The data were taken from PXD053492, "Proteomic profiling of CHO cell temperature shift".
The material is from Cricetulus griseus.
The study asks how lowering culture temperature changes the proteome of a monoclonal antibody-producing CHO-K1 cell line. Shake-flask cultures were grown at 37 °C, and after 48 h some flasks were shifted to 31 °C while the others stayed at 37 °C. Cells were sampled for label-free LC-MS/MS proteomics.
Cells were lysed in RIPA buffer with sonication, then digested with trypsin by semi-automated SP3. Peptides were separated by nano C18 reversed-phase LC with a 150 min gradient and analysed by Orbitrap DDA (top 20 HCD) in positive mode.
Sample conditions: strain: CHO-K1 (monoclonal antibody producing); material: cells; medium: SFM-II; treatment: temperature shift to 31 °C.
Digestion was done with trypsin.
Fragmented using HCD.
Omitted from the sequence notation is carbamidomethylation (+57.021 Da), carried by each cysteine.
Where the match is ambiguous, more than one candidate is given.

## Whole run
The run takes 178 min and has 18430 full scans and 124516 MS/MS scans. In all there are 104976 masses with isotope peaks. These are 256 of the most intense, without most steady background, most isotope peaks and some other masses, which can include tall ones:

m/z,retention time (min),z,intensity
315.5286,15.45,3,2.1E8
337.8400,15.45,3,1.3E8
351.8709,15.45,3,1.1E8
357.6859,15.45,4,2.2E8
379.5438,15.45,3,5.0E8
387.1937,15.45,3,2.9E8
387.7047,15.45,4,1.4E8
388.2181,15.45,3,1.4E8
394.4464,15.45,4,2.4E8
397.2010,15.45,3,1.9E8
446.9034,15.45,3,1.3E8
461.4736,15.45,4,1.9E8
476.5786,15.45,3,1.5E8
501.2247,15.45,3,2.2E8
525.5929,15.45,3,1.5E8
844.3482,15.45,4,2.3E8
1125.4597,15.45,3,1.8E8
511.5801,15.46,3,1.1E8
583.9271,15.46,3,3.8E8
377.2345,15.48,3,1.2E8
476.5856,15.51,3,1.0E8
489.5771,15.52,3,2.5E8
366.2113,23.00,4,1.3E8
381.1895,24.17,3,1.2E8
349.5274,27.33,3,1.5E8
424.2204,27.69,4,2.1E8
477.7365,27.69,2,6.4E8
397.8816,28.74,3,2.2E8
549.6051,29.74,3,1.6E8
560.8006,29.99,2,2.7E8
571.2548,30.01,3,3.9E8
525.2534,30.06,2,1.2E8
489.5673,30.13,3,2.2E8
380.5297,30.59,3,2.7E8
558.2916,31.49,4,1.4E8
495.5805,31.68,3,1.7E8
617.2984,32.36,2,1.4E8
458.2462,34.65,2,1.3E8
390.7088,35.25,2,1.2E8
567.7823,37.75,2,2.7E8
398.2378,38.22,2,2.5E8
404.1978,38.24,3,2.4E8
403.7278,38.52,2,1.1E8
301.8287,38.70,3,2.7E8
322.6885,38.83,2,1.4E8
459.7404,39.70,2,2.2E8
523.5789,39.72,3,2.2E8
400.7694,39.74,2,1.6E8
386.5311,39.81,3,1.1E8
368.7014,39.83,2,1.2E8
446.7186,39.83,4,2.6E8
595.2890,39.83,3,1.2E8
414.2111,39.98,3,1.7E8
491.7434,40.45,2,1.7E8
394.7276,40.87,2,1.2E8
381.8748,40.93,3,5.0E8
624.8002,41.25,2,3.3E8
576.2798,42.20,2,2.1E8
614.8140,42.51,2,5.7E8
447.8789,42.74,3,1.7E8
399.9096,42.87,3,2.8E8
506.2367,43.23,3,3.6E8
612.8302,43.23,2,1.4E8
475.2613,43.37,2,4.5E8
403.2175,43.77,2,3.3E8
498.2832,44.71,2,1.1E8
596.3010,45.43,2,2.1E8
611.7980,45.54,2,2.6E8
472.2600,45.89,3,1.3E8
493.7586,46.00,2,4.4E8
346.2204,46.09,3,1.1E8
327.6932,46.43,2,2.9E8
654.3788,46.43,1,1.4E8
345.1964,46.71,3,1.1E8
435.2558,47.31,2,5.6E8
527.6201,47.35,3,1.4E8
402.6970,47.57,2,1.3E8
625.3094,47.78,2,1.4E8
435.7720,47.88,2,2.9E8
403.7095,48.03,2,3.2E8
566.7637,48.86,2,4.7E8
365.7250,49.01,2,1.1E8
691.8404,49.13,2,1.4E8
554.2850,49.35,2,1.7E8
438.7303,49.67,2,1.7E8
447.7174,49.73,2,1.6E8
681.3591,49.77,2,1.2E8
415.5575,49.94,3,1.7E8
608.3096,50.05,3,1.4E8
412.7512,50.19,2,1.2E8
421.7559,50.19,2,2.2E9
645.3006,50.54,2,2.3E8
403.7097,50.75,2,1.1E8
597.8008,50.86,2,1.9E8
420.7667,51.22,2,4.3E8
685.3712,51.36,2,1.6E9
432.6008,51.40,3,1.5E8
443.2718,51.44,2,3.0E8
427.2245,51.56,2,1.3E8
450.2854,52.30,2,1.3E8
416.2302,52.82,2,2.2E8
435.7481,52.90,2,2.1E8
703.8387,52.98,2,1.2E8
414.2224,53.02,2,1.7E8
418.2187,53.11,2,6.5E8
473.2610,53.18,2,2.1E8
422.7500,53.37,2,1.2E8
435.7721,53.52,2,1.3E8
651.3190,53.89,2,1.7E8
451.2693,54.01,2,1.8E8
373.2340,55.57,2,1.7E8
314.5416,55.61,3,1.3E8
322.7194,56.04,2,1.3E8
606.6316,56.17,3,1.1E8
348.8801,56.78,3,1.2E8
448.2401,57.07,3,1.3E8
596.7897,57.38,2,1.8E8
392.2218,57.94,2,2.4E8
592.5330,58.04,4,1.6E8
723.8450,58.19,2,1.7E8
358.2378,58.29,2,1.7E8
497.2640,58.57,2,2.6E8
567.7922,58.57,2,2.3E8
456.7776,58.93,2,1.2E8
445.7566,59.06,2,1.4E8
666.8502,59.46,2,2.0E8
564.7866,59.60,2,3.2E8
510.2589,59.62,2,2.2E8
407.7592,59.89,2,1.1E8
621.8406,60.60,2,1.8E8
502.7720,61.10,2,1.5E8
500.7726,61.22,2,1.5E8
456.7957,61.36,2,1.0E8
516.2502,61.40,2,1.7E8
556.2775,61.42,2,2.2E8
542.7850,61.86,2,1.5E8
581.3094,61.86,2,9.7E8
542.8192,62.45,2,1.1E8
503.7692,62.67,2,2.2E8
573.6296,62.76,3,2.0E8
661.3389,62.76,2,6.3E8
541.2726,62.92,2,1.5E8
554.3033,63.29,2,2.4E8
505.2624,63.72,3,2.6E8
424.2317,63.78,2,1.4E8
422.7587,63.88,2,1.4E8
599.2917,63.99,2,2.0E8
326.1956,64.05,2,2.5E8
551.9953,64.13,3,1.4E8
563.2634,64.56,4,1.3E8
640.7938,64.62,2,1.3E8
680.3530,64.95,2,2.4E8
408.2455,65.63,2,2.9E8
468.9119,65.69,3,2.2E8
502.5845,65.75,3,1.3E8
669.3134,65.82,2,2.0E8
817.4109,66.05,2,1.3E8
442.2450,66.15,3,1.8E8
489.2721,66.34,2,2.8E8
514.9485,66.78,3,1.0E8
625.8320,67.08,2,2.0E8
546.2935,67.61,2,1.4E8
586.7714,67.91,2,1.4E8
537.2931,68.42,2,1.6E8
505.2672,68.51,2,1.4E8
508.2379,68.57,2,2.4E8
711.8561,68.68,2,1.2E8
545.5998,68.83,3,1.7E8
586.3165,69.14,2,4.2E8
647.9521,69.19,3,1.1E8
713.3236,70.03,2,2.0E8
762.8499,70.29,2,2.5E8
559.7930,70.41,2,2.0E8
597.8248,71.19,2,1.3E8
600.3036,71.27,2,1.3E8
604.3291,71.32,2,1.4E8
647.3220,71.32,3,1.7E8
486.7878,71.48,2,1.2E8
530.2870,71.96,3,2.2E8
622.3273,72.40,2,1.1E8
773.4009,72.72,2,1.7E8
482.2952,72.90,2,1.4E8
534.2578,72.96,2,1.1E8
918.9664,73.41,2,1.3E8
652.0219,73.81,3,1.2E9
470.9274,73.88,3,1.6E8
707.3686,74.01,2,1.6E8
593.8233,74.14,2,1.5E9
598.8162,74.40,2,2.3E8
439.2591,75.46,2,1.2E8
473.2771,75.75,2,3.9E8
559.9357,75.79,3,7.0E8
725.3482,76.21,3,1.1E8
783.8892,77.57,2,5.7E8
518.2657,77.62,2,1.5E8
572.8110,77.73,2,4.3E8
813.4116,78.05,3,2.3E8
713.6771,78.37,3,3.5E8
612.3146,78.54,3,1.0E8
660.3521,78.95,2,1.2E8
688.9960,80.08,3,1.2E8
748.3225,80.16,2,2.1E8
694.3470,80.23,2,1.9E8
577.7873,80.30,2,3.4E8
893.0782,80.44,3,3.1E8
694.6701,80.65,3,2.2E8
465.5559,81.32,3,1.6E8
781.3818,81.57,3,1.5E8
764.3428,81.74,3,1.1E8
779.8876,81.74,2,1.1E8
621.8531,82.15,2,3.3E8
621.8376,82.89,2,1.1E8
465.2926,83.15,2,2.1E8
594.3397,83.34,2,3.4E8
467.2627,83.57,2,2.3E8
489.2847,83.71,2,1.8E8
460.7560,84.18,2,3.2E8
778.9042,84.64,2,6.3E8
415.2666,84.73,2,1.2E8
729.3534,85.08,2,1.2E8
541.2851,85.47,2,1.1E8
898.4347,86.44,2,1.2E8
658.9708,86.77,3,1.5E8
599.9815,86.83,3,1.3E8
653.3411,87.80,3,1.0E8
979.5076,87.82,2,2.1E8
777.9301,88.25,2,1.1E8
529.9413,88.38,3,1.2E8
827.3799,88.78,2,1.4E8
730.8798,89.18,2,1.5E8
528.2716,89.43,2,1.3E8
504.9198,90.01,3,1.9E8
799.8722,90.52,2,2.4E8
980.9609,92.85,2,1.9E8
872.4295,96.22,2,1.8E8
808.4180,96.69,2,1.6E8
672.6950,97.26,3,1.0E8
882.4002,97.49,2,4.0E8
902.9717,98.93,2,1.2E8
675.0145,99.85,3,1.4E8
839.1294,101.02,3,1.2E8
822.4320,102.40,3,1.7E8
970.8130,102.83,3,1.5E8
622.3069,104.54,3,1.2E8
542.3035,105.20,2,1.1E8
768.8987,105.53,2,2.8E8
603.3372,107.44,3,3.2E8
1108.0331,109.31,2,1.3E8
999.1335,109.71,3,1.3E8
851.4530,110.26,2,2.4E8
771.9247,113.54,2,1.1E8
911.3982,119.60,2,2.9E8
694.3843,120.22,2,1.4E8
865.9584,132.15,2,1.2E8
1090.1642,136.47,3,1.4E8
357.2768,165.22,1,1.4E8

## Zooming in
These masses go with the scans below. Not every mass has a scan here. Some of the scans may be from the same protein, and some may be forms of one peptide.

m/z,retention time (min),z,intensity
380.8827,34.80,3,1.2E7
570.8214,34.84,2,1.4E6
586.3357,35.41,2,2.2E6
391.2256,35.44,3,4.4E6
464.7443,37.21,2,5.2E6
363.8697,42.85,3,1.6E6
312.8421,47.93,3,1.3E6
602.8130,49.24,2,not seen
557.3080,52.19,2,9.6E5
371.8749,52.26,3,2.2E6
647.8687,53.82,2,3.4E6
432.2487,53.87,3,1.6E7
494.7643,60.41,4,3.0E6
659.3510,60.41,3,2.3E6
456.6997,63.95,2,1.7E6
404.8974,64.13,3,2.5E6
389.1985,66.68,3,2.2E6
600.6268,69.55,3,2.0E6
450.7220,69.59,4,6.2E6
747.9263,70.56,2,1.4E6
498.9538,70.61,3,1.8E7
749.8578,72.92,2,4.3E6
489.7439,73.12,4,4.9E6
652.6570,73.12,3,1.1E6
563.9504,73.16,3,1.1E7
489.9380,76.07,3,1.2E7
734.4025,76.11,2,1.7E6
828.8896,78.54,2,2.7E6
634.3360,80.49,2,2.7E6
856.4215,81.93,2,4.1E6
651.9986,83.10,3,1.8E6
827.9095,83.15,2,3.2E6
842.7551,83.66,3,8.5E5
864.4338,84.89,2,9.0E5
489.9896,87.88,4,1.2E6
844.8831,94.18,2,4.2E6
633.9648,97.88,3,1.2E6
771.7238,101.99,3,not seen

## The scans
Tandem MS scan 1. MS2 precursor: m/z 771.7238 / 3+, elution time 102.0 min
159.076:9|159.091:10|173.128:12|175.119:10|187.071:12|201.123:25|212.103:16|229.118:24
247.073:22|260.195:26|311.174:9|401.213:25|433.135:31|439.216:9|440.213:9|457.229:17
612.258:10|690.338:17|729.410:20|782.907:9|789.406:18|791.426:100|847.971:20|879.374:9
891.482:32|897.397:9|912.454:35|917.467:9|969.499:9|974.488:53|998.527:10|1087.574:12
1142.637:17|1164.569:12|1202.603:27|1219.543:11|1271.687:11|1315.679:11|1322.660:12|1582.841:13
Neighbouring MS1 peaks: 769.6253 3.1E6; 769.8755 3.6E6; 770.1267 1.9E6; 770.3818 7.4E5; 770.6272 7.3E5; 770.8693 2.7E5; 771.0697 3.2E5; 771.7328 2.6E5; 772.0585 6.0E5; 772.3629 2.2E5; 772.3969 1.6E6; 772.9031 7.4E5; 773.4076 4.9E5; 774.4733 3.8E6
Matched peaks: 260.195: y2; 729.410: y7; 1142.637: y11; 1271.687: y12; 791.426: y15^2; 847.971: y16^2; 891.482: y17^2; 998.527: y19^2; 187.071: b2; 433.135: b4; 782.907: y15-17^2; 159.076: a2; 440.213: internal-PNVE; 612.258: internal-PNVEGD
Possible sequences:
1) ADMDVSLPNVEGDLKGPSLDIK (90%)
Likely interfering peptide: EVLDLGQVLDTGER (2+), giving 175.119: y1; 229.118: b2; 457.229: b4; 690.338: y6; 789.406: y7; 917.467: y8; 974.488: y9; 1087.574: y10; 1202.603: y11; 1315.679: y12

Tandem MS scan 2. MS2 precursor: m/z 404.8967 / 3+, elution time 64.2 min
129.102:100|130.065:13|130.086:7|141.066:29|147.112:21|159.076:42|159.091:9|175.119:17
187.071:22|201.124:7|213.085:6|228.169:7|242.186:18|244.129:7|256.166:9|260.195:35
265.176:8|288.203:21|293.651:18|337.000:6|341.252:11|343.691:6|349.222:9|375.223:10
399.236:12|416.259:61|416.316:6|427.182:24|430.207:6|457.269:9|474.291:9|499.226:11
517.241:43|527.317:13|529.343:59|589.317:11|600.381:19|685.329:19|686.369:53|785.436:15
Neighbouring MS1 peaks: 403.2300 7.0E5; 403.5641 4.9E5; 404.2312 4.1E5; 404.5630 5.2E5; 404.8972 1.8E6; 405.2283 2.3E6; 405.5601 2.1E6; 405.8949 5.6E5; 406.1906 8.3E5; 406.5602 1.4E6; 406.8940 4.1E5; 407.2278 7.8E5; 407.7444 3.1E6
Matched peaks: 147.112: y1; 260.195: y2; 375.223: y3; 474.291: y4; 589.317: y5; 686.369: y6; 343.691: y6^2; 785.436: y7; 457.269: y8^2; 187.071: b2; 527.317: b5; 129.102: y1-18; 130.086: y1-17; 242.186: y2-18; 159.076: a2; 341.252: internal-IKV; 427.182: internal-PDVD
Possible sequences:
1) GEIKVPDVDIK (99%)

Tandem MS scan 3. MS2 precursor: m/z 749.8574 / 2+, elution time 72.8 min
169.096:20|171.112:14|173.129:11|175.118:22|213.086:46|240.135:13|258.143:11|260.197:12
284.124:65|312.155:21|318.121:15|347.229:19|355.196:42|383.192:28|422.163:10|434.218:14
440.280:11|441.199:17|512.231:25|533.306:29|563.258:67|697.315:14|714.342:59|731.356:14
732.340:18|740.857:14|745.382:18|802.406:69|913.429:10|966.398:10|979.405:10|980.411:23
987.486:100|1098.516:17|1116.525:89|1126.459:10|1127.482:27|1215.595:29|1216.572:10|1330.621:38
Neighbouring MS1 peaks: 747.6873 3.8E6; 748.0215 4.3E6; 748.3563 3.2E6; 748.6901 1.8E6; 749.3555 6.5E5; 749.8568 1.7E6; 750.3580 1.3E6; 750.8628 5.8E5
Matched peaks: 260.197: y2; 347.229: y3; 533.306: y4; 745.382: y6; 802.406: y7; 987.486: y9; 1116.525: y10; 1215.595: y11; 1330.621: y12; 714.342: y13^2; 169.096: b2; 284.124: b3; 383.192: b4; 512.231: b5; 697.315: b7; 913.429: y8-17; 1098.516: y10-18; 355.196: a4; 740.857: p-18^2; 213.086: internal-PD; 312.155: internal-PDV; 441.199: internal-PDVE
Possible sequences:
1) APDVEGQGPDWSLK (99%)

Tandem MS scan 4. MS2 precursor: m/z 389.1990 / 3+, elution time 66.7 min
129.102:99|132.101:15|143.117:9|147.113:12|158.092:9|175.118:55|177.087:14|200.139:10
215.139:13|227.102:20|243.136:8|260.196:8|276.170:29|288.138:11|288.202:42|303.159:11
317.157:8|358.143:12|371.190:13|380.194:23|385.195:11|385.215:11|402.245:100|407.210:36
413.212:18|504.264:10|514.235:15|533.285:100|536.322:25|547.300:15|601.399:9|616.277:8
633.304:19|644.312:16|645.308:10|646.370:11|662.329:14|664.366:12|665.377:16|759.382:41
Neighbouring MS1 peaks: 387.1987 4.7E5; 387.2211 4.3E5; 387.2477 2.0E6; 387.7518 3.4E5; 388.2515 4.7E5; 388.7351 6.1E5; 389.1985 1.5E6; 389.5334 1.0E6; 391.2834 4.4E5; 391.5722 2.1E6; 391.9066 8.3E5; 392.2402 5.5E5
Matched peaks: 175.118: y1; 288.202: y2; 402.245: y3; 533.285: y4; 662.329: y5; 759.382: y6; 380.194: y6^2; 276.170: b2; 407.210: b3; 504.264: b4; 633.304: b5; 317.157: b5^2; 158.092: y1-17; 385.215: y3-17; 644.312: y5-18; 371.190: y6-18^2; 616.277: b5-17; 227.102: internal-PE; 358.143: internal-MPE
Possible sequences:
1) FKMPEMNIR (95%)

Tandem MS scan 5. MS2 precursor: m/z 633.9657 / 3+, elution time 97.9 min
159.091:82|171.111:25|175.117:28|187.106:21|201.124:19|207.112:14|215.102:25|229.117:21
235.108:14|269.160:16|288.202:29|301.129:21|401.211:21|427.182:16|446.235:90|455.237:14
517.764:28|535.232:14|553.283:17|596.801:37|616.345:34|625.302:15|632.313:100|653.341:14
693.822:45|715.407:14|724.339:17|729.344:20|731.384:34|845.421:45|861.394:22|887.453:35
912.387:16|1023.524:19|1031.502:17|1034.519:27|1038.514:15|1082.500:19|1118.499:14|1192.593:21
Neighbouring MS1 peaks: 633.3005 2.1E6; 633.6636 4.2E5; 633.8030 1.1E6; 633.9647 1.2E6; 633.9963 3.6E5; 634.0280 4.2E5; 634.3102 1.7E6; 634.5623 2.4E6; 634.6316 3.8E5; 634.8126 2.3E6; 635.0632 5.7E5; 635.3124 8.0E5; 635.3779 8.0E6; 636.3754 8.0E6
Matched peaks: 269.160: y2; 455.237: y3; 724.339: y6; 861.394: y7; 693.822: y12^2; 729.344: y13^2; 215.102: b2; 187.106: a2; 427.182: internal-PDVD; 159.091: immonium W
Possible sequences:
1) VDIDAPDVDVHGPDWHL (90%)

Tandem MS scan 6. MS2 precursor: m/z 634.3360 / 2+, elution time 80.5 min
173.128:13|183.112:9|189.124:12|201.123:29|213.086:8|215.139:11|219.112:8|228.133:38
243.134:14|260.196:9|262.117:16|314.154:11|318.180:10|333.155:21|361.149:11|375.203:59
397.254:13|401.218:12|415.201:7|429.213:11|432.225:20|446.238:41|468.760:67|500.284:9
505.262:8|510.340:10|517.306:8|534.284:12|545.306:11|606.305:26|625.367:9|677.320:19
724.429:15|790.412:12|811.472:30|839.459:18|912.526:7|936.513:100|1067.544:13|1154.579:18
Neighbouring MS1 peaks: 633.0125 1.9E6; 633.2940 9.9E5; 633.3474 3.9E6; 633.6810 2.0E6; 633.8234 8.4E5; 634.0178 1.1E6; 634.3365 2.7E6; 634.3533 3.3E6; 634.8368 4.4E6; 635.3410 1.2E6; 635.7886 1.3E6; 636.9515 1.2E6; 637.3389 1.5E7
Matched peaks: 260.196: y2; 397.254: y3; 510.340: y4; 625.367: y5; 724.429: y6; 839.459: y7; 936.513: y8; 468.760: y8^2; 1067.544: y9; 534.284: y9^2; 1154.579: y10; 201.123: b2; 429.213: b4; 183.112: b2-18; 314.154: b3-18; 173.128: a2; 401.218: a4; 213.086: internal-PD; 677.320: internal-PDVDLH
Possible sequences:
1) ISMPDVDLHIK (50%)
2) ISMPDVDLHLK (50%)
These differ only by I and L, which have the same mass.

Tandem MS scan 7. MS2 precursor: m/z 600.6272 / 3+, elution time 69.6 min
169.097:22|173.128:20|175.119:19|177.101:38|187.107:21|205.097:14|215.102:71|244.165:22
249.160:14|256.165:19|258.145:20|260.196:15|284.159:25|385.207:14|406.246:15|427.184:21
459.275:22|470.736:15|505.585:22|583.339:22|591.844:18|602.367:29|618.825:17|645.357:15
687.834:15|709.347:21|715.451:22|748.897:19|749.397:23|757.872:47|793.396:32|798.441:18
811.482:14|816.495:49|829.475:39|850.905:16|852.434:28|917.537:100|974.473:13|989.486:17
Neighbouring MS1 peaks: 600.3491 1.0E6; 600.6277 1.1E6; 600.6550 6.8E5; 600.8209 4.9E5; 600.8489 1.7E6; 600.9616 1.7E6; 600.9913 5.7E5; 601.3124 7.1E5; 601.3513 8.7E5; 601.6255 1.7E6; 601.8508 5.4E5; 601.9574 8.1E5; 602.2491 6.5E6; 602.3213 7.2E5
Matched peaks: 260.196: y2; 583.339: y4; 852.434: y7; 989.486: y8; 709.347: y12^2; 757.872: y13^2; 505.585: y13^3; 793.396: y14^2; 850.905: y15^2; 215.102: b2; 187.107: a2; 258.145: a3; 427.184: internal-PDVD
Possible sequences:
1) VDAPDVDVHGPDWHLK (99%)

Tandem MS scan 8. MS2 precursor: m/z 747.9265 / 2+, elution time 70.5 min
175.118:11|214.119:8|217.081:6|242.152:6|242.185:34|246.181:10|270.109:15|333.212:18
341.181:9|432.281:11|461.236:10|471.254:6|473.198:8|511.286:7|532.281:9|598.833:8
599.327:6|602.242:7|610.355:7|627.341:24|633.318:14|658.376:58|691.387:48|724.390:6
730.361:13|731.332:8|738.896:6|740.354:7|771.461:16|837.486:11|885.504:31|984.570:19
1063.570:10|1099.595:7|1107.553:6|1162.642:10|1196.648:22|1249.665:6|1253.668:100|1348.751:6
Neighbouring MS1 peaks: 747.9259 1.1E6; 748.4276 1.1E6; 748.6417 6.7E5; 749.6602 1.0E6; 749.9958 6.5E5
Matched peaks: 246.181: y2; 333.212: y3; 432.281: y4; 658.376: y6; 771.461: y7; 885.504: y8; 984.570: y9; 1099.595: y10; 1196.648: y11; 598.833: y11^2; 1253.668: y12; 627.341: y12^2; 691.387: y13^2; 242.185: b2; 511.286: b5; 610.355: b6; 724.390: b7; 837.486: b8; 1063.570: b10; 1162.642: b11; 1249.665: b12; 1348.751: b13; 214.119: internal-VN; 270.109: internal-GPD
Possible sequences:
1) LKGPDVNLPEVSVK (99%)

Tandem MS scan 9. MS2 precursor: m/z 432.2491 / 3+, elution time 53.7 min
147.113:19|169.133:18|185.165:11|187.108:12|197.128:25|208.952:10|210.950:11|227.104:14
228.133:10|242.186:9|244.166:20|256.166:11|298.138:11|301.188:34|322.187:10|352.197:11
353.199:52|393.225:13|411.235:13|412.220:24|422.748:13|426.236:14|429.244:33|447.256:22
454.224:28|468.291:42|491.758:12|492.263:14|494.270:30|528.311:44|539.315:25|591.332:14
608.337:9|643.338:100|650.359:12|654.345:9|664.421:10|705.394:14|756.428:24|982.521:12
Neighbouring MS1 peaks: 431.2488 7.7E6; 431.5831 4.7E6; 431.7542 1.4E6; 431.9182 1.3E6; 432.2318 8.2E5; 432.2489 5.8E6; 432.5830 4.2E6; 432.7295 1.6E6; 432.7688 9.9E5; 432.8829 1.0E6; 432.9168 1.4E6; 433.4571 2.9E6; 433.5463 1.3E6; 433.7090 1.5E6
Matched peaks: 147.113: y1; 244.166: y2; 301.188: y3; 429.244: y4; 528.311: y5; 643.338: y6; 756.428: y7; 982.521: y9; 491.758: y9^2; 591.332: y11^2; 242.186: b2; 539.315: b5; 411.235: y4-18; 412.220: y4-17; 197.128: b4-17^2; 227.104: internal-PE; 228.133: internal-VQ; 298.138: internal-APE; 426.236: internal-KAPE; 492.263: y9^2 iso1
Possible sequences:
1) IKAPELDVQGPK (99%)

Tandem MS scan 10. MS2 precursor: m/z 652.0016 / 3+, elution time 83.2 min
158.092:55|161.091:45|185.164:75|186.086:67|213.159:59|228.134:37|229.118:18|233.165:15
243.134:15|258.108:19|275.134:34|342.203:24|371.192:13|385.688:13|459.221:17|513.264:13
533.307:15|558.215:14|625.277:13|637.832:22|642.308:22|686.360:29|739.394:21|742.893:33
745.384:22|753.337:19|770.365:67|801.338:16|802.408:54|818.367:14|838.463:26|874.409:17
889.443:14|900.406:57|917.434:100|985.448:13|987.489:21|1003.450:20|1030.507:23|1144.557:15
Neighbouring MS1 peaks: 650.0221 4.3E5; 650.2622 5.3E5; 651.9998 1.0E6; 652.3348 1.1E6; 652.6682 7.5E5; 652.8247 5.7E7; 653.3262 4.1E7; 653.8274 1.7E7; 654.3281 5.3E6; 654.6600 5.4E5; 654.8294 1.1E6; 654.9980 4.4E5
Relative to scan 3, the neutral mass is about 455.28 Da heavier. The peaks in common include scan 3's y4, y6, y7 and y9. Shifted by that mass: that scan's b3 to 739.394 (b7 here), b4 to 838.463 (b8 here).
Matched peaks: 533.307: y4; 745.384: y6; 802.408: y7; 987.489: y9; 739.394: b7; 838.463: b8
Possible sequences:
1) VDIKAPDVEGQGPDWSLK (90%)

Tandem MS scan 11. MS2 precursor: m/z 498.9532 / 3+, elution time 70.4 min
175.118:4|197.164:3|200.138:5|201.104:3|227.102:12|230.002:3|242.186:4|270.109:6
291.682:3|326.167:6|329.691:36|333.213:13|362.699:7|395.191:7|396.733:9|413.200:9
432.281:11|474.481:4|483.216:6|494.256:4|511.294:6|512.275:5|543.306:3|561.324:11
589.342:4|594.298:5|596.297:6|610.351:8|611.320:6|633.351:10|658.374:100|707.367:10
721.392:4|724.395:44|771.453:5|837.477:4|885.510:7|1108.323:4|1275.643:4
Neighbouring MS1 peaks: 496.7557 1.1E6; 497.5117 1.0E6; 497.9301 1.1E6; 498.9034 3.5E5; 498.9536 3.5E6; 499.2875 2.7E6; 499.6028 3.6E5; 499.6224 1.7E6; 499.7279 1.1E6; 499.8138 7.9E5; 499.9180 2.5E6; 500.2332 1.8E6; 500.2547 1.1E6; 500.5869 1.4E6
The same neutral mass as scan 8, at another charge and at about the same time. Recurring here: scan 8's b6, b7, b8, y3, y4, y6, y7 and y8.
Matched peaks: 333.213: y3; 432.281: y4; 561.324: y5; 658.374: y6; 329.691: y6^2; 771.453: y7; 885.510: y8; 242.186: b2; 511.294: b5; 610.351: b6; 724.395: b7; 362.699: b7^2; 837.477: b8; 543.306: y5-18; 494.256: b5-17; 707.367: b7-17; 227.102: internal-PE; 270.109: internal-GPD; 326.167: internal-PEV; 413.200: internal-PEVS
Possible sequences:
1) LKGPDVNLPEVSVK (99%)

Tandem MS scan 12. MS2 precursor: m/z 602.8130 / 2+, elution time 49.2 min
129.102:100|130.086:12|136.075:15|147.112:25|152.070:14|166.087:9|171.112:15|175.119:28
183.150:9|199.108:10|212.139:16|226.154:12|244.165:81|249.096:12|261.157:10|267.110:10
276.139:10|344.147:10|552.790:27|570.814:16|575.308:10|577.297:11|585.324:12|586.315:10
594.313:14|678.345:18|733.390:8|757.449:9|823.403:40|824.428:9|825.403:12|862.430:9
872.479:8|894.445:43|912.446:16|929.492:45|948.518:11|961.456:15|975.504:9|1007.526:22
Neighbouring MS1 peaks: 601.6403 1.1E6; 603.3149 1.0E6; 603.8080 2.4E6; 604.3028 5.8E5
Matched peaks: 147.112: y1; 244.165: y2; 757.449: y7; 872.479: y8; 929.492: y9; 276.139: b2; 961.456: b9; 129.102: y1-18; 130.086: y1-17; 226.154: y2-18; 212.139: b2-64; 570.814: p-64^2; 594.313: p-17^2
Possible sequences:
1) M[+15.9949]KGDVDVSLPK (99%)

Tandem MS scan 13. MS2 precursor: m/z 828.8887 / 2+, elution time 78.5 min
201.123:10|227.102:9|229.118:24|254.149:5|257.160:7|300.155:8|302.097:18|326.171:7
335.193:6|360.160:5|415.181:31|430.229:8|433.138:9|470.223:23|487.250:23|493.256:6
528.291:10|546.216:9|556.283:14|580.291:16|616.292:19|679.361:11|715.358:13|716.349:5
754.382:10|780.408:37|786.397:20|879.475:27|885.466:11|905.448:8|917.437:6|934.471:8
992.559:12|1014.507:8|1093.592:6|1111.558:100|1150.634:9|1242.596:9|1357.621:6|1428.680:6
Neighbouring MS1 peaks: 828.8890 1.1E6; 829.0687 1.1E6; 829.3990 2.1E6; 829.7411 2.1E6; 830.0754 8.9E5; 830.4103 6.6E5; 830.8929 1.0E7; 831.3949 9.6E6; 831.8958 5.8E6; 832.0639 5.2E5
Matched peaks: 430.229: y4; 487.250: y5; 616.292: y6; 715.358: y7; 786.397: y8; 885.466: y9; 1014.507: y10; 1111.558: y11; 556.283: y11^2; 1242.596: y12; 1357.621: y13; 229.118: b2; 300.155: b3; 415.181: b4; 546.216: b5; 470.223: y5-17; 201.123: a2; 227.102: internal-PE; 302.097: internal-DAD; 326.171: internal-PEV; 433.138: internal-DADM
Possible sequences:
1) LDADMPEVAVEGPEGK (99%)

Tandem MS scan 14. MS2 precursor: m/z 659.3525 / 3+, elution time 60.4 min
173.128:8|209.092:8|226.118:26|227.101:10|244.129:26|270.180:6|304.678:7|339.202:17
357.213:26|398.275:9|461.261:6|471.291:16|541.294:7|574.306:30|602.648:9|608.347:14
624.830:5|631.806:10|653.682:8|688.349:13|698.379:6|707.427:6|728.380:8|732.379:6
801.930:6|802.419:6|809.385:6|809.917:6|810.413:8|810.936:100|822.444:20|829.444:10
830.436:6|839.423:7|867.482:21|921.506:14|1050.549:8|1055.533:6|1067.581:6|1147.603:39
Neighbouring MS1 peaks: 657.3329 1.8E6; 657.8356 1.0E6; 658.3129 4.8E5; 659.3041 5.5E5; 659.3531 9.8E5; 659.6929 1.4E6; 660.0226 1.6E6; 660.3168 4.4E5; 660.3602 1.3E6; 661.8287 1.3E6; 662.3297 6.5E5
Matched peaks: 471.291: y5; 608.347: y6; 304.678: y6^2; 707.427: y7; 822.444: y8; 921.506: y9; 461.261: y9^2; 1050.549: y10; 1147.603: y11; 574.306: y11^2; 624.830: y12^2; 732.379: y14^2; 839.423: y16^2; 602.648: y17^3; 398.275: b4; 728.380: b7; 829.444: b8; 1055.533: b10; 653.682: p-17^3; 209.092: internal-PE-18; 227.101: internal-PE
Possible sequences:
1) GLKVDTNTPEVDVHGPGLK (99%)

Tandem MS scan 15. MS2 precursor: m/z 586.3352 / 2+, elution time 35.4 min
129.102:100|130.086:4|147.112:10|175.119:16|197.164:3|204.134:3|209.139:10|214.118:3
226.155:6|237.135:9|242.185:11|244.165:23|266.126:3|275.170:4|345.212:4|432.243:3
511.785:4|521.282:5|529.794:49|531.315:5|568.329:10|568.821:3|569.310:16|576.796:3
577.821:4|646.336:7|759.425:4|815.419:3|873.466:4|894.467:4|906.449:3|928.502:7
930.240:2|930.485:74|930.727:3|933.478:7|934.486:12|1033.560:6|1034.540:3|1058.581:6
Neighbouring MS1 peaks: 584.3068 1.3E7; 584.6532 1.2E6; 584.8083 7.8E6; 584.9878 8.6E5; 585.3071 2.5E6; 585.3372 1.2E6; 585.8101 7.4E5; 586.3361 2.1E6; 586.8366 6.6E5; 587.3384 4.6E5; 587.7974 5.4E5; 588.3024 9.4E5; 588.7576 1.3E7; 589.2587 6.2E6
Matched peaks: 147.112: y1; 244.165: y2; 345.212: y3; 432.243: y4; 531.315: y5; 646.336: y6; 759.425: y7; 873.466: y8; 930.485: y9; 1058.581: y10; 529.794: y10^2; 242.185: b2; 928.502: b9; 129.102: y1-18; 130.086: y1-17; 226.155: y2-18; 521.282: y10-17^2; 577.821: p-17^2
Possible sequences:
1) IKGNLDVSTPK (99%)

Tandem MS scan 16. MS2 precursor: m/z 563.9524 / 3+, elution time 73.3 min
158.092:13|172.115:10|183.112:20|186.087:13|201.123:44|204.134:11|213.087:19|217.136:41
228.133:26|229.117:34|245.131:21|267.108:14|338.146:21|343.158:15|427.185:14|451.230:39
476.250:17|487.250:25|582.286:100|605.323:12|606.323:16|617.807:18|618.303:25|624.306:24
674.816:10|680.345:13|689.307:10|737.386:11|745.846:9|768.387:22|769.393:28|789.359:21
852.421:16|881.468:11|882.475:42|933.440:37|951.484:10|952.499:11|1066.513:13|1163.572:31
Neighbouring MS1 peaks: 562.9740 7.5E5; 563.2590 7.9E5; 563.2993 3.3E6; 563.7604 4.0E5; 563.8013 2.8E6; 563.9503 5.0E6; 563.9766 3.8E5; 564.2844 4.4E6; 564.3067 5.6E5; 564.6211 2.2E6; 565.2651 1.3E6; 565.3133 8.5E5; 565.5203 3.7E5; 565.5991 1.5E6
Matched peaks: 204.134: y2; 487.250: y5; 624.306: y6; 737.386: y7; 852.421: y8; 951.484: y9; 476.250: y9^2; 1066.513: y10; 1163.572: y11; 582.286: y11^2; 617.807: y12^2; 674.816: y13^2; 229.117: b2; 606.323: b6-18; 201.123: a2; 158.092: internal-NA-28; 186.087: internal-NA; 213.087: internal-PD; 228.133: internal-IN; 343.158: internal-DIN; 618.303: y12^2 iso1
Possible sequences:
1) LDINAPDVDIHGPEGK (99%)

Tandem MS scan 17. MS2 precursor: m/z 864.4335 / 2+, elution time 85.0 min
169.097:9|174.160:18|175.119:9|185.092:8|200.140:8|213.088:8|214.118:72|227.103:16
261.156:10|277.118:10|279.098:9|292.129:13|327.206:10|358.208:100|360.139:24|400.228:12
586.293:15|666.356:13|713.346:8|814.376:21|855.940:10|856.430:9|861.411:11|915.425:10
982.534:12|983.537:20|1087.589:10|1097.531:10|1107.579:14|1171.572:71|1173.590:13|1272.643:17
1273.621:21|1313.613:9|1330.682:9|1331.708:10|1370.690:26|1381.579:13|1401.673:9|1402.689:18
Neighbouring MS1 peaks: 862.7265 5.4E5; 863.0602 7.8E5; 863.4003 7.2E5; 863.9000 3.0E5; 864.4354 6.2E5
Matched peaks: 261.156: y3; 358.208: y4; 861.411: y8; 1171.572: y11; 586.293: y11^2; 1272.643: y12; 1401.673: y13; 214.118: b2; 327.206: b3; 1107.579: y11-64
Possible sequences:
1) VNIETPNVNM[+15.9949]EIPGGK (90%)

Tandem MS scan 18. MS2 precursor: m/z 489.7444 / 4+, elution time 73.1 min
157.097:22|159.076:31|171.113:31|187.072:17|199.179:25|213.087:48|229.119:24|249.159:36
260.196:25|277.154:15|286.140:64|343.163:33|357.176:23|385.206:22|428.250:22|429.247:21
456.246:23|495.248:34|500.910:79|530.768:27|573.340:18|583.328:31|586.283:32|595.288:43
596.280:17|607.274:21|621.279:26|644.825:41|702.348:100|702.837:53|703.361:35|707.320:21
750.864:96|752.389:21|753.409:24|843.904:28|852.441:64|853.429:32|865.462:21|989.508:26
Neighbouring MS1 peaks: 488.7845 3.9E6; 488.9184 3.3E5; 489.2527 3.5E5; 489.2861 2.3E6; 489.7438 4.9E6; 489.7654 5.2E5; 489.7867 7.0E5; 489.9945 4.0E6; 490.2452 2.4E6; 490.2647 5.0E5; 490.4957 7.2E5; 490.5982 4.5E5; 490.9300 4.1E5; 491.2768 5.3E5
Matched peaks: 260.196: y2; 583.328: y4; 852.441: y7; 989.508: y8; 495.248: y8^2; 530.768: y9^2; 595.288: y10^2; 644.825: y11^2; 702.348: y12^2; 750.864: y13^2; 500.910: y13^3; 843.904: y15^2; 157.097: b2; 385.206: b4; 456.246: b5; 586.283: y10-18^2; 428.250: a5; 159.076: internal-DA-28; 171.113: internal-GI; 187.072: internal-DA; 213.087: internal-PD; 229.119: internal-ID; 286.140: internal-GID; 357.176: internal-GIDA
Possible sequences:
1) VGIDAPDVEAHGPDWHLK (99%)

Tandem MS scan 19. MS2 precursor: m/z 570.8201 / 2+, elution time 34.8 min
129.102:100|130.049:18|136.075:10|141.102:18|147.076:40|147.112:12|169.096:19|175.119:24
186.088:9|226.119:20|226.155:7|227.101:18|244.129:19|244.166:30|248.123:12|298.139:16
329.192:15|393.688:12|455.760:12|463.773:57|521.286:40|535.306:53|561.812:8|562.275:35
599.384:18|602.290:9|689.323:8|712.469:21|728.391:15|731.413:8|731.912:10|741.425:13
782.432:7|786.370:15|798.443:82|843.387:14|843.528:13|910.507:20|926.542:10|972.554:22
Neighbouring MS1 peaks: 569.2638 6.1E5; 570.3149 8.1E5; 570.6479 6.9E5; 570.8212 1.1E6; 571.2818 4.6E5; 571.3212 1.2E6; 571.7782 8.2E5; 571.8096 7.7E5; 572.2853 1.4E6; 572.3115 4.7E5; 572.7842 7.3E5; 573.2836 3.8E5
Matched peaks: 147.112: y1; 244.166: y2; 599.384: y5; 712.469: y6; 972.554: y8; 535.306: y9^2; 169.096: b2; 298.139: b3; 129.102: y1-18; 226.155: y2-18; 141.102: a2
Possible sequences:
1) APEMIVQKPK (90%)

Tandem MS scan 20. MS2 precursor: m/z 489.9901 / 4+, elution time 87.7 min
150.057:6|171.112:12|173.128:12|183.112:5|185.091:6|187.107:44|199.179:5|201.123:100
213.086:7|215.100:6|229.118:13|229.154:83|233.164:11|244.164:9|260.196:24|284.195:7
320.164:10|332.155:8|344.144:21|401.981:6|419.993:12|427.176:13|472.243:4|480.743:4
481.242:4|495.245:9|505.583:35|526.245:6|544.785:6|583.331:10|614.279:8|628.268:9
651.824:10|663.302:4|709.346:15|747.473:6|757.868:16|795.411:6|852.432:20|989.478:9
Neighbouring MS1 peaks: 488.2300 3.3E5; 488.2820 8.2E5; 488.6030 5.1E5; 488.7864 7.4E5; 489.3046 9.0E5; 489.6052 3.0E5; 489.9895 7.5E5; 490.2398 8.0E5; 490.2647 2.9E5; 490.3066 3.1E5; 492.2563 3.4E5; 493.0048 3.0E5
Matched peaks: 260.196: y2; 583.331: y4; 795.411: y6; 852.432: y7; 495.245: y8^2; 544.785: y9^2; 651.824: y11^2; 709.346: y12^2; 757.868: y13^2; 505.583: y13^3; 229.118: b2; 344.144: b3; 201.123: a2; 185.091: internal-PD-28; 187.107: internal-DV-28; 213.086: internal-PD; 215.100: internal-DV; 526.245: internal-PDVDV; 663.302: internal-PDVDVH
Possible sequences:
1) DIDVPDVDVHGPDWHLK (99%)

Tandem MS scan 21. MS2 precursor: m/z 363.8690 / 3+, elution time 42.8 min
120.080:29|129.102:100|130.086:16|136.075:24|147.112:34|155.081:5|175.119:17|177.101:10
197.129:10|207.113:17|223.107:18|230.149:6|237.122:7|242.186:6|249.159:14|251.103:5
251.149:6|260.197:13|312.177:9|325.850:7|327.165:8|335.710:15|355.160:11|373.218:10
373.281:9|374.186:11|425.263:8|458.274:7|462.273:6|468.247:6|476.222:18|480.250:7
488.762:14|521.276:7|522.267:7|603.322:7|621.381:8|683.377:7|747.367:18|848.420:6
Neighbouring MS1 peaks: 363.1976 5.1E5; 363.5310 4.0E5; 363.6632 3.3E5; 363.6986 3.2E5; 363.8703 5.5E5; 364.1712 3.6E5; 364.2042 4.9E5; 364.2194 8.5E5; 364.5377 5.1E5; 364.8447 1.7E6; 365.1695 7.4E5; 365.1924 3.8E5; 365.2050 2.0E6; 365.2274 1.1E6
Matched peaks: 147.112: y1; 260.197: y2; 521.276: y4; 747.367: y6; 374.186: y6^2; 848.420: y7; 488.762: y8^2; 242.186: b2; 129.102: y1-18; 130.086: y1-17; 683.377: y6-64; 480.250: y8-17^2
Possible sequences:
1) LKTPEM[+15.9949]NIK (99%)

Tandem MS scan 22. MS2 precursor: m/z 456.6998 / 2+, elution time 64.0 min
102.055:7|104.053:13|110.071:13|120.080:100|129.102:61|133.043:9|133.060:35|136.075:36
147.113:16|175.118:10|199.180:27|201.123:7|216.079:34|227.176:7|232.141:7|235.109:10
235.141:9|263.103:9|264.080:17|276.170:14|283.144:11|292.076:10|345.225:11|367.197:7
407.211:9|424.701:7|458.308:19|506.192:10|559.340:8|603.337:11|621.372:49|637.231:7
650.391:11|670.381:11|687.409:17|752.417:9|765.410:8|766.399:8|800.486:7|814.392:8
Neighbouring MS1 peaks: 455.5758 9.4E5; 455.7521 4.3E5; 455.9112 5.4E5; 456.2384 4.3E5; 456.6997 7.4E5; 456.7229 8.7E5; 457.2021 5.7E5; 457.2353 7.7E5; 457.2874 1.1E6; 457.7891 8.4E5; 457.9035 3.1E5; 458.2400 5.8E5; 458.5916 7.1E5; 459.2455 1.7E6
Matched peaks: no ion series assigned
Possible sequences: unknown

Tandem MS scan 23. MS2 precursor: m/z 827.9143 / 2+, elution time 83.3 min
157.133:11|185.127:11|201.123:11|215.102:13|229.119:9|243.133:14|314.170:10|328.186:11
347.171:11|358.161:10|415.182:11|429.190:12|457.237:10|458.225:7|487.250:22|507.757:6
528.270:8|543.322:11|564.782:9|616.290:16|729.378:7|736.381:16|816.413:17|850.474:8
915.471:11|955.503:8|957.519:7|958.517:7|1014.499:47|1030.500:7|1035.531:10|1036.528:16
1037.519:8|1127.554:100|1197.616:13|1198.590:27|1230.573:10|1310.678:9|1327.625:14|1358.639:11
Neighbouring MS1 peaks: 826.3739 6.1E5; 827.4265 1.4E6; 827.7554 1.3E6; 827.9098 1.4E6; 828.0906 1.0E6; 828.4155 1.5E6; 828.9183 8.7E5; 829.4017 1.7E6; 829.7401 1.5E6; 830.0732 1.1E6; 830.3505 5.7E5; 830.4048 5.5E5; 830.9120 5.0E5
Matched peaks: 487.250: y5; 616.290: y6; 729.378: y7; 816.413: y8; 915.471: y9; 1030.500: y10; 1127.554: y11; 1198.590: y12; 1327.625: y13; 215.102: b2; 328.186: b3; 528.270: b5; 201.123: internal-SI; 229.119: internal-DI; 243.133: internal-IE; 314.170: internal-IEA; 358.161: internal-DIE
Possible sequences:
1) VDIEAPDVSIEGPEGK (90%)

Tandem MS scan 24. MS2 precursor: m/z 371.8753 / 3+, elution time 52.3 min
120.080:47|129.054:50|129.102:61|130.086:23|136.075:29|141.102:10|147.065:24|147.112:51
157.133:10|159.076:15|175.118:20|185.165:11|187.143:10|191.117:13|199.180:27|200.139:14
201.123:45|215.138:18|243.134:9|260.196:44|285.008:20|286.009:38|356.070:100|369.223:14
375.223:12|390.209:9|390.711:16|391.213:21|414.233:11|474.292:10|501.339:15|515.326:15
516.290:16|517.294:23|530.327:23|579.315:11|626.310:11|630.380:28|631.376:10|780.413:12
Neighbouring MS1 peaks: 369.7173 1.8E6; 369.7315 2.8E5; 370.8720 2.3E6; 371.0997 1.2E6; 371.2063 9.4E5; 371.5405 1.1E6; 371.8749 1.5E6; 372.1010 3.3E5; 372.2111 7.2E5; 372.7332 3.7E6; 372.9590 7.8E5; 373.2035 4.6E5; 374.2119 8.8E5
Matched peaks: 147.112: y1; 260.196: y2; 375.223: y3; 474.292: y4; 414.233: b4; 129.102: y1-18; 130.086: y1-17; 201.123: a2
Possible sequences:
1) DLKGPEVDIK (99%)

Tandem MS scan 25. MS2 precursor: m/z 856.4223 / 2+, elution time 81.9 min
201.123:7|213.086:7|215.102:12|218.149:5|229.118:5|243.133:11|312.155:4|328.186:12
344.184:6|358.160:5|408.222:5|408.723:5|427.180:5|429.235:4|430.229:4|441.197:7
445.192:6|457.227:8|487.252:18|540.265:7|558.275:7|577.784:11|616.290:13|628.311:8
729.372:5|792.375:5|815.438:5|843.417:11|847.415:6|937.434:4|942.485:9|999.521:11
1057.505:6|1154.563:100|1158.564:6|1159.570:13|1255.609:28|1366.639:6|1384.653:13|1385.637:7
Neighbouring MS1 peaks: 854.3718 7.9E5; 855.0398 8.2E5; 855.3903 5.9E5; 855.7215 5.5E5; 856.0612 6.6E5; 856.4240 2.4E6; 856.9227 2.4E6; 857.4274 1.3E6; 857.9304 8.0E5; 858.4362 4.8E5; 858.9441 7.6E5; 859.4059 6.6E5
Matched peaks: 218.149: y2; 430.229: y4; 487.252: y5; 616.290: y6; 729.372: y7; 843.417: y8; 942.485: y9; 1057.505: y10; 1154.563: y11; 577.784: y11^2; 1255.609: y12; 628.311: y12^2; 1384.653: y13; 215.102: b2; 328.186: b3; 457.227: b4; 558.275: b5; 201.123: y2-17; 1366.639: y13-18; 540.265: b5-18; 429.235: a4; 847.415: p-18^2; 213.086: internal-PD; 229.118: internal-DI; 243.133: internal-IE; 312.155: internal-PDV; 358.160: internal-DIE
Possible sequences:
1) VDIETPDVNIEGPDAK (99%)

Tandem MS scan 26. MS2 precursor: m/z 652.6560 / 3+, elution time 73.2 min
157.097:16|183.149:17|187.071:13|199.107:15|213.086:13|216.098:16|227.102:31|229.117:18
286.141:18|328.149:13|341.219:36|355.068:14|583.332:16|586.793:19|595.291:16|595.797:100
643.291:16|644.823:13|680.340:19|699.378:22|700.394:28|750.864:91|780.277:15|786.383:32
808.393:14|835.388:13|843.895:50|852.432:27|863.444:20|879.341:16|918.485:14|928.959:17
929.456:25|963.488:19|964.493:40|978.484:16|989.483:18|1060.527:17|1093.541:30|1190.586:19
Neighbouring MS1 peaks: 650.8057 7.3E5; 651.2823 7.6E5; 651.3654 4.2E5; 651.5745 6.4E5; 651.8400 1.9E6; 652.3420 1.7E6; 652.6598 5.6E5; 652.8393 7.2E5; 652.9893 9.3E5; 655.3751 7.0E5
Same neutral mass as scan 18, in a different charge state and at about the same time. Shared peaks include that scan's b2, y4, y7, y10^2, y11^2, y13^2 and y15^2.
Matched peaks: 583.332: y4; 852.432: y7; 989.483: y8; 1060.527: y9; 595.291: y10^2; 644.823: y11^2; 750.864: y13^2; 786.383: y14^2; 843.895: y15^2; 928.959: y17^2; 157.097: b2; 680.340: y5-18; 835.388: y15-17^2; 978.484: p^2; 286.141: internal-GID; 929.456: y17^2 iso1
Possible sequences:
1) VGIDAPDVEAHGPDWHLK (99%)

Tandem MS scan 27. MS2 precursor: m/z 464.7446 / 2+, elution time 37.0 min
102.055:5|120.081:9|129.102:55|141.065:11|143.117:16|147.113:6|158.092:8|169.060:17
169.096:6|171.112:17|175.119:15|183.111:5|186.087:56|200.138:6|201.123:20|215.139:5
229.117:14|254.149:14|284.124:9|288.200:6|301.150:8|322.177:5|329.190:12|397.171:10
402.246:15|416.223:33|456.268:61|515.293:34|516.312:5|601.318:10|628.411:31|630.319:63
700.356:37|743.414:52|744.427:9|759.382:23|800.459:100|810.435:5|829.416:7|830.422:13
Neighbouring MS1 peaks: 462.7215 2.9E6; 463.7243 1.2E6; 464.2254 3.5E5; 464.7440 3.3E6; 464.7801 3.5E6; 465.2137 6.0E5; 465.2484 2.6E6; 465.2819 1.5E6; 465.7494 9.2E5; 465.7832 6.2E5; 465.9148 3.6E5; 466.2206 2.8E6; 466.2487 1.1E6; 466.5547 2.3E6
Matched peaks: 175.119: y1; 329.190: y3; 416.223: y4; 515.293: y5; 630.319: y6; 186.087: b2; 169.060: b2-17; 397.171: b4-17; 158.092: a2
Possible sequences:
1) ANIDVSGPR (99%)
Likely interfering peptide: KGDLLLNR (2+), giving 301.150: b3; 402.246: y3; 628.411: y5; 800.459: y7

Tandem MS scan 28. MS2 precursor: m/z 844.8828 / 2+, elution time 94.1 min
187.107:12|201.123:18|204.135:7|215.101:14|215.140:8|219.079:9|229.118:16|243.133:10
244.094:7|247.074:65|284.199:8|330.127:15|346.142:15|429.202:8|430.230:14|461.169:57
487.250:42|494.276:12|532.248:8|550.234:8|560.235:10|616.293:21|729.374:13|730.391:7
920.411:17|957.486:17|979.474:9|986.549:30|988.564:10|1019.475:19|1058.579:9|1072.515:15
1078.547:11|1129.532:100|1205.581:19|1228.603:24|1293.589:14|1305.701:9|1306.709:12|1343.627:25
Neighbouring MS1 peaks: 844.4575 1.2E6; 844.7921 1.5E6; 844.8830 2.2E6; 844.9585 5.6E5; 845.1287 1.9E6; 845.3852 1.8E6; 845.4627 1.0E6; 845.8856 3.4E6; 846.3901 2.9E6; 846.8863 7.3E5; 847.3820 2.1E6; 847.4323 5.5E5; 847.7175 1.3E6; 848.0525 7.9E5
Matched peaks: 204.135: y2; 430.230: y4; 487.250: y5; 616.293: y6; 729.374: y7; 957.486: y9; 1072.515: y10; 1129.532: y11; 1228.603: y12; 1343.627: y13; 247.074: b2; 346.142: b3; 461.169: b4; 560.235: b5; 187.107: y2-17; 219.079: a2; 201.123: internal-DI-28; 215.101: internal-DV; 215.140: internal-IE-28; 229.118: internal-DI; 243.133: internal-IE; 330.127: internal-DVD
Possible sequences:
1) MDVDVGDIDIEGPEGK (99%)

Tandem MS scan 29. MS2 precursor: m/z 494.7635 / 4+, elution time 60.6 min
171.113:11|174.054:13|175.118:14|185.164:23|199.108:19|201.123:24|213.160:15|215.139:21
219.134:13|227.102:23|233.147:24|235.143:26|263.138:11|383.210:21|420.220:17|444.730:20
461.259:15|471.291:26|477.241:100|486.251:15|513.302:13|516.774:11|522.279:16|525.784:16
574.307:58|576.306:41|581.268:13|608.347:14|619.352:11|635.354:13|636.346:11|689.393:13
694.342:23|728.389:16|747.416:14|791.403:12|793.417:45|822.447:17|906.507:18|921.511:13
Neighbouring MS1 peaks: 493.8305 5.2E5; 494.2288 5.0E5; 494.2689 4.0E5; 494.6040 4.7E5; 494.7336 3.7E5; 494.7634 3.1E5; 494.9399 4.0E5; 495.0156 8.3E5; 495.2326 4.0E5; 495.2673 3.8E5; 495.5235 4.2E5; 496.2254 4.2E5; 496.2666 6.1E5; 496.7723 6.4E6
Same neutral mass as scan 14, in a different charge state and at about the same time. Shared peaks include that scan's b7, y5, y6, y8, y9, y9^2 and y11^2.
Matched peaks: 471.291: y5; 608.347: y6; 822.447: y8; 921.511: y9; 461.259: y9^2; 525.784: y10^2; 574.307: y11^2; 383.210: y11^3; 171.113: b2; 513.302: b5; 728.389: b7; 516.774: y10-18^2
Possible sequences:
1) GLKVDTNTPEVDVHGPGLK (99%)

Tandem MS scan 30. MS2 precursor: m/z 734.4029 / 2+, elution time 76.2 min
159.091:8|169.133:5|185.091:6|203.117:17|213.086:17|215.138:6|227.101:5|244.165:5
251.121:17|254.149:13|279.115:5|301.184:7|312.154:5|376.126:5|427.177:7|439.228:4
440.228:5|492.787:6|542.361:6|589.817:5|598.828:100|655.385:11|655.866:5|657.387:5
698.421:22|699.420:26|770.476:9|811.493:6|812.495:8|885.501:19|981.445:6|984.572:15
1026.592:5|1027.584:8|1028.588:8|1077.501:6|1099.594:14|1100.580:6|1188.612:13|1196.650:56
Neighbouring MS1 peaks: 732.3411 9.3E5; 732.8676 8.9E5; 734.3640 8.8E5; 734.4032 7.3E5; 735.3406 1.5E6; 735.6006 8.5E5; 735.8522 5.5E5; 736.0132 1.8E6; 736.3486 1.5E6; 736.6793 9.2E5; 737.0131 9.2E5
Matched peaks: 244.165: y2; 301.184: y3; 542.361: y5; 657.387: y6; 770.476: y7; 885.501: y8; 984.572: y9; 492.787: y9^2; 1099.594: y10; 1196.650: y11; 598.828: y11^2; 589.817: y11-18^2; 254.149: b3-18; 185.091: internal-PD-28; 213.086: internal-PD; 312.154: internal-PDV
Possible sequences:
1) ASLPDVDLDLKGPK (99%)

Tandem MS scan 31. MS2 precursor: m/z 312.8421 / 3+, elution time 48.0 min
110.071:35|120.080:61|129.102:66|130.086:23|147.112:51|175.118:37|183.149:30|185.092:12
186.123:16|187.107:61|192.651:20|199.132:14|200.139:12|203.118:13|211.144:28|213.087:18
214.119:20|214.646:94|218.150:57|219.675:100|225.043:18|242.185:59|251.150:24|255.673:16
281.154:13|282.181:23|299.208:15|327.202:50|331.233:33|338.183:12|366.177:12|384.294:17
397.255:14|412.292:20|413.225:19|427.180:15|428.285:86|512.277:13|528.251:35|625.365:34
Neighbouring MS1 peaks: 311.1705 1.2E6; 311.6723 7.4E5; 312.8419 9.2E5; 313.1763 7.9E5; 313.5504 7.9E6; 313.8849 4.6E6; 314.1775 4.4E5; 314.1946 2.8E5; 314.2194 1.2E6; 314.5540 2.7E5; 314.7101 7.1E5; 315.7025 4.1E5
Matched peaks: 147.112: y1; 397.255: y3; 199.132: y3^2; 255.673: y4^2; 625.365: y5; 213.087: b2; 427.180: b4; 129.102: y1-18; 130.086: y1-17; 242.185: y2-18; 185.092: a2; 110.071: immonium H
Possible sequences:
1) PDVDLHIK (50%)
2) PDVDLHLK (50%)
These differ only by I and L, which have the same mass.

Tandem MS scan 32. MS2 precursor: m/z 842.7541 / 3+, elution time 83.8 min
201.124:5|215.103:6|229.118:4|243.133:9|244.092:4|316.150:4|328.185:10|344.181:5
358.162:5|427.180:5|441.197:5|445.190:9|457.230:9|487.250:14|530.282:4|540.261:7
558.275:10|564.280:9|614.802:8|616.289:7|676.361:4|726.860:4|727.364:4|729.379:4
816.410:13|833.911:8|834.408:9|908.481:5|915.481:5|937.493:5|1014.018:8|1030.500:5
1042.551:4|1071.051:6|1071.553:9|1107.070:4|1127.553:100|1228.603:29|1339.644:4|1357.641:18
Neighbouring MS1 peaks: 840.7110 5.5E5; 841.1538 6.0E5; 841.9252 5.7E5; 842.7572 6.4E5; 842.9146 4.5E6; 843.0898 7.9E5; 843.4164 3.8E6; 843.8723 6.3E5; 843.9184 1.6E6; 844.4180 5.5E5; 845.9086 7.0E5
Matched peaks: 487.250: y5; 616.289: y6; 1030.500: y10; 1127.553: y11; 564.280: y11^2; 1228.603: y12; 614.802: y12^2; 316.150: y3-17; 201.124: internal-IS; 215.103: internal-DV; 229.118: internal-DI; 328.185: internal-VDI
Possible sequences:
1) ADVDISGPKVEVSTPEVSVEGPEGK picked at isotope +1 (60%)

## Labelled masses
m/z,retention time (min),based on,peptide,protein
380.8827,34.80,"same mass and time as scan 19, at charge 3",APEMIVQKPK,Ahnak
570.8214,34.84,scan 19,APEMIVQKPK,Ahnak
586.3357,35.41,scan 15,IKGNLDVSTPK,Ahnak
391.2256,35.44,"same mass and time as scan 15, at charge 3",IKGNLDVSTPK,Ahnak
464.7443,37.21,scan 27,ANIDVSGPR,Ahnak
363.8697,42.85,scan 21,LKTPEM[+15.9949]NIK,Ahnak
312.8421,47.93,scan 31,PDVDLHIK (I or L uncertain),Ahnak
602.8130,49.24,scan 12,M[+15.9949]KGDVDVSLPK,Ahnak
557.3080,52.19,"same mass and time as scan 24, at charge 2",DLKGPEVDIK,Ahnak
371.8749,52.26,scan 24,DLKGPEVDIK,Ahnak
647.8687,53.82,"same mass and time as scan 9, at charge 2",IKAPELDVQGPK,Ahnak
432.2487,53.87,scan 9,IKAPELDVQGPK,Ahnak
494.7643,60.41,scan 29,GLKVDTNTPEVDVHGPGLK,Ahnak
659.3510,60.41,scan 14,GLKVDTNTPEVDVHGPGLK,Ahnak
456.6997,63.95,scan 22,no label,-
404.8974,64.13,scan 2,GEIKVPDVDIK,Ahnak
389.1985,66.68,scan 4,FKMPEMNIR,Ahnak
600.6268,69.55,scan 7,VDAPDVDVHGPDWHLK,Ahnak
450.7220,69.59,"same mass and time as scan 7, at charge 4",VDAPDVDVHGPDWHLK,Ahnak
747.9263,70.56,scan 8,LKGPDVNLPEVSVK,Ahnak
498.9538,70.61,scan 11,LKGPDVNLPEVSVK,Ahnak
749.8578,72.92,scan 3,APDVEGQGPDWSLK,Ahnak
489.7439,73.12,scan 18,VGIDAPDVEAHGPDWHLK,Ahnak
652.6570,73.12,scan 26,VGIDAPDVEAHGPDWHLK,Ahnak
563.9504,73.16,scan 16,LDINAPDVDIHGPEGK,Ahnak
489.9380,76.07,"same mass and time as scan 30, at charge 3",ASLPDVDLDLKGPK,Ahnak
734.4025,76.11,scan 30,ASLPDVDLDLKGPK,Ahnak
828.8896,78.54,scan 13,LDADMPEVAVEGPEGK,Ahnak
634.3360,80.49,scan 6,ISMPDVDLHIK (I or L uncertain),Ahnak
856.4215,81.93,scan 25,VDIETPDVNIEGPDAK,Ahnak
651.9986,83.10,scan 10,VDIKAPDVEGQGPDWSLK,Ahnak
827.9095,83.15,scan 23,VDIEAPDVSIEGPEGK,Ahnak
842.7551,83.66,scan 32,ADVDISGPKVEVSTPEVSVEGPEGK picked at isotope +1 (uncertain),"Ahnak, if the peptide is right"
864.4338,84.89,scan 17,VNIETPNVNM[+15.9949]EIPGGK,Ahnak
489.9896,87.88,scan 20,DIDVPDVDVHGPDWHLK,Ahnak
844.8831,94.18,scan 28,MDVDVGDIDIEGPEGK,Ahnak
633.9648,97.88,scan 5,VDIDAPDVDVHGPDWHL,Ahnak
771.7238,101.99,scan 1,ADMDVSLPNVEGDLKGPSLDIK,Ahnak

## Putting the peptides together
- Scans 1, 2, 3, 4, 5, 6, 7, 8, 9, 10, 11, 12, 13, 14, 15, 16, 17, 18, 19, 20, 21, 23, 24, 25, 26, 27, 28, 29, 30 and 31: 27 peptides of Neuroblast differentiation-associated protein AHNAK isoform X20 (Ahnak, A0A9J7GVT0). These scans cover residues 492-501, 600-611, 666-695, 699-709, 730-748, 806-814, 904-912, 934-942, 1067-1091, 1108-1125, 1236-1252, 1349-1358, 1416-1431, 1476-1486, 1490-1507, 1618-1633, 1744-1759, 1872-1887, 2088-2104, 2282-2297, 2594-2604, 3050-3071 and 3075-3090 of its 5551 residues. Scan 32 may belong here too.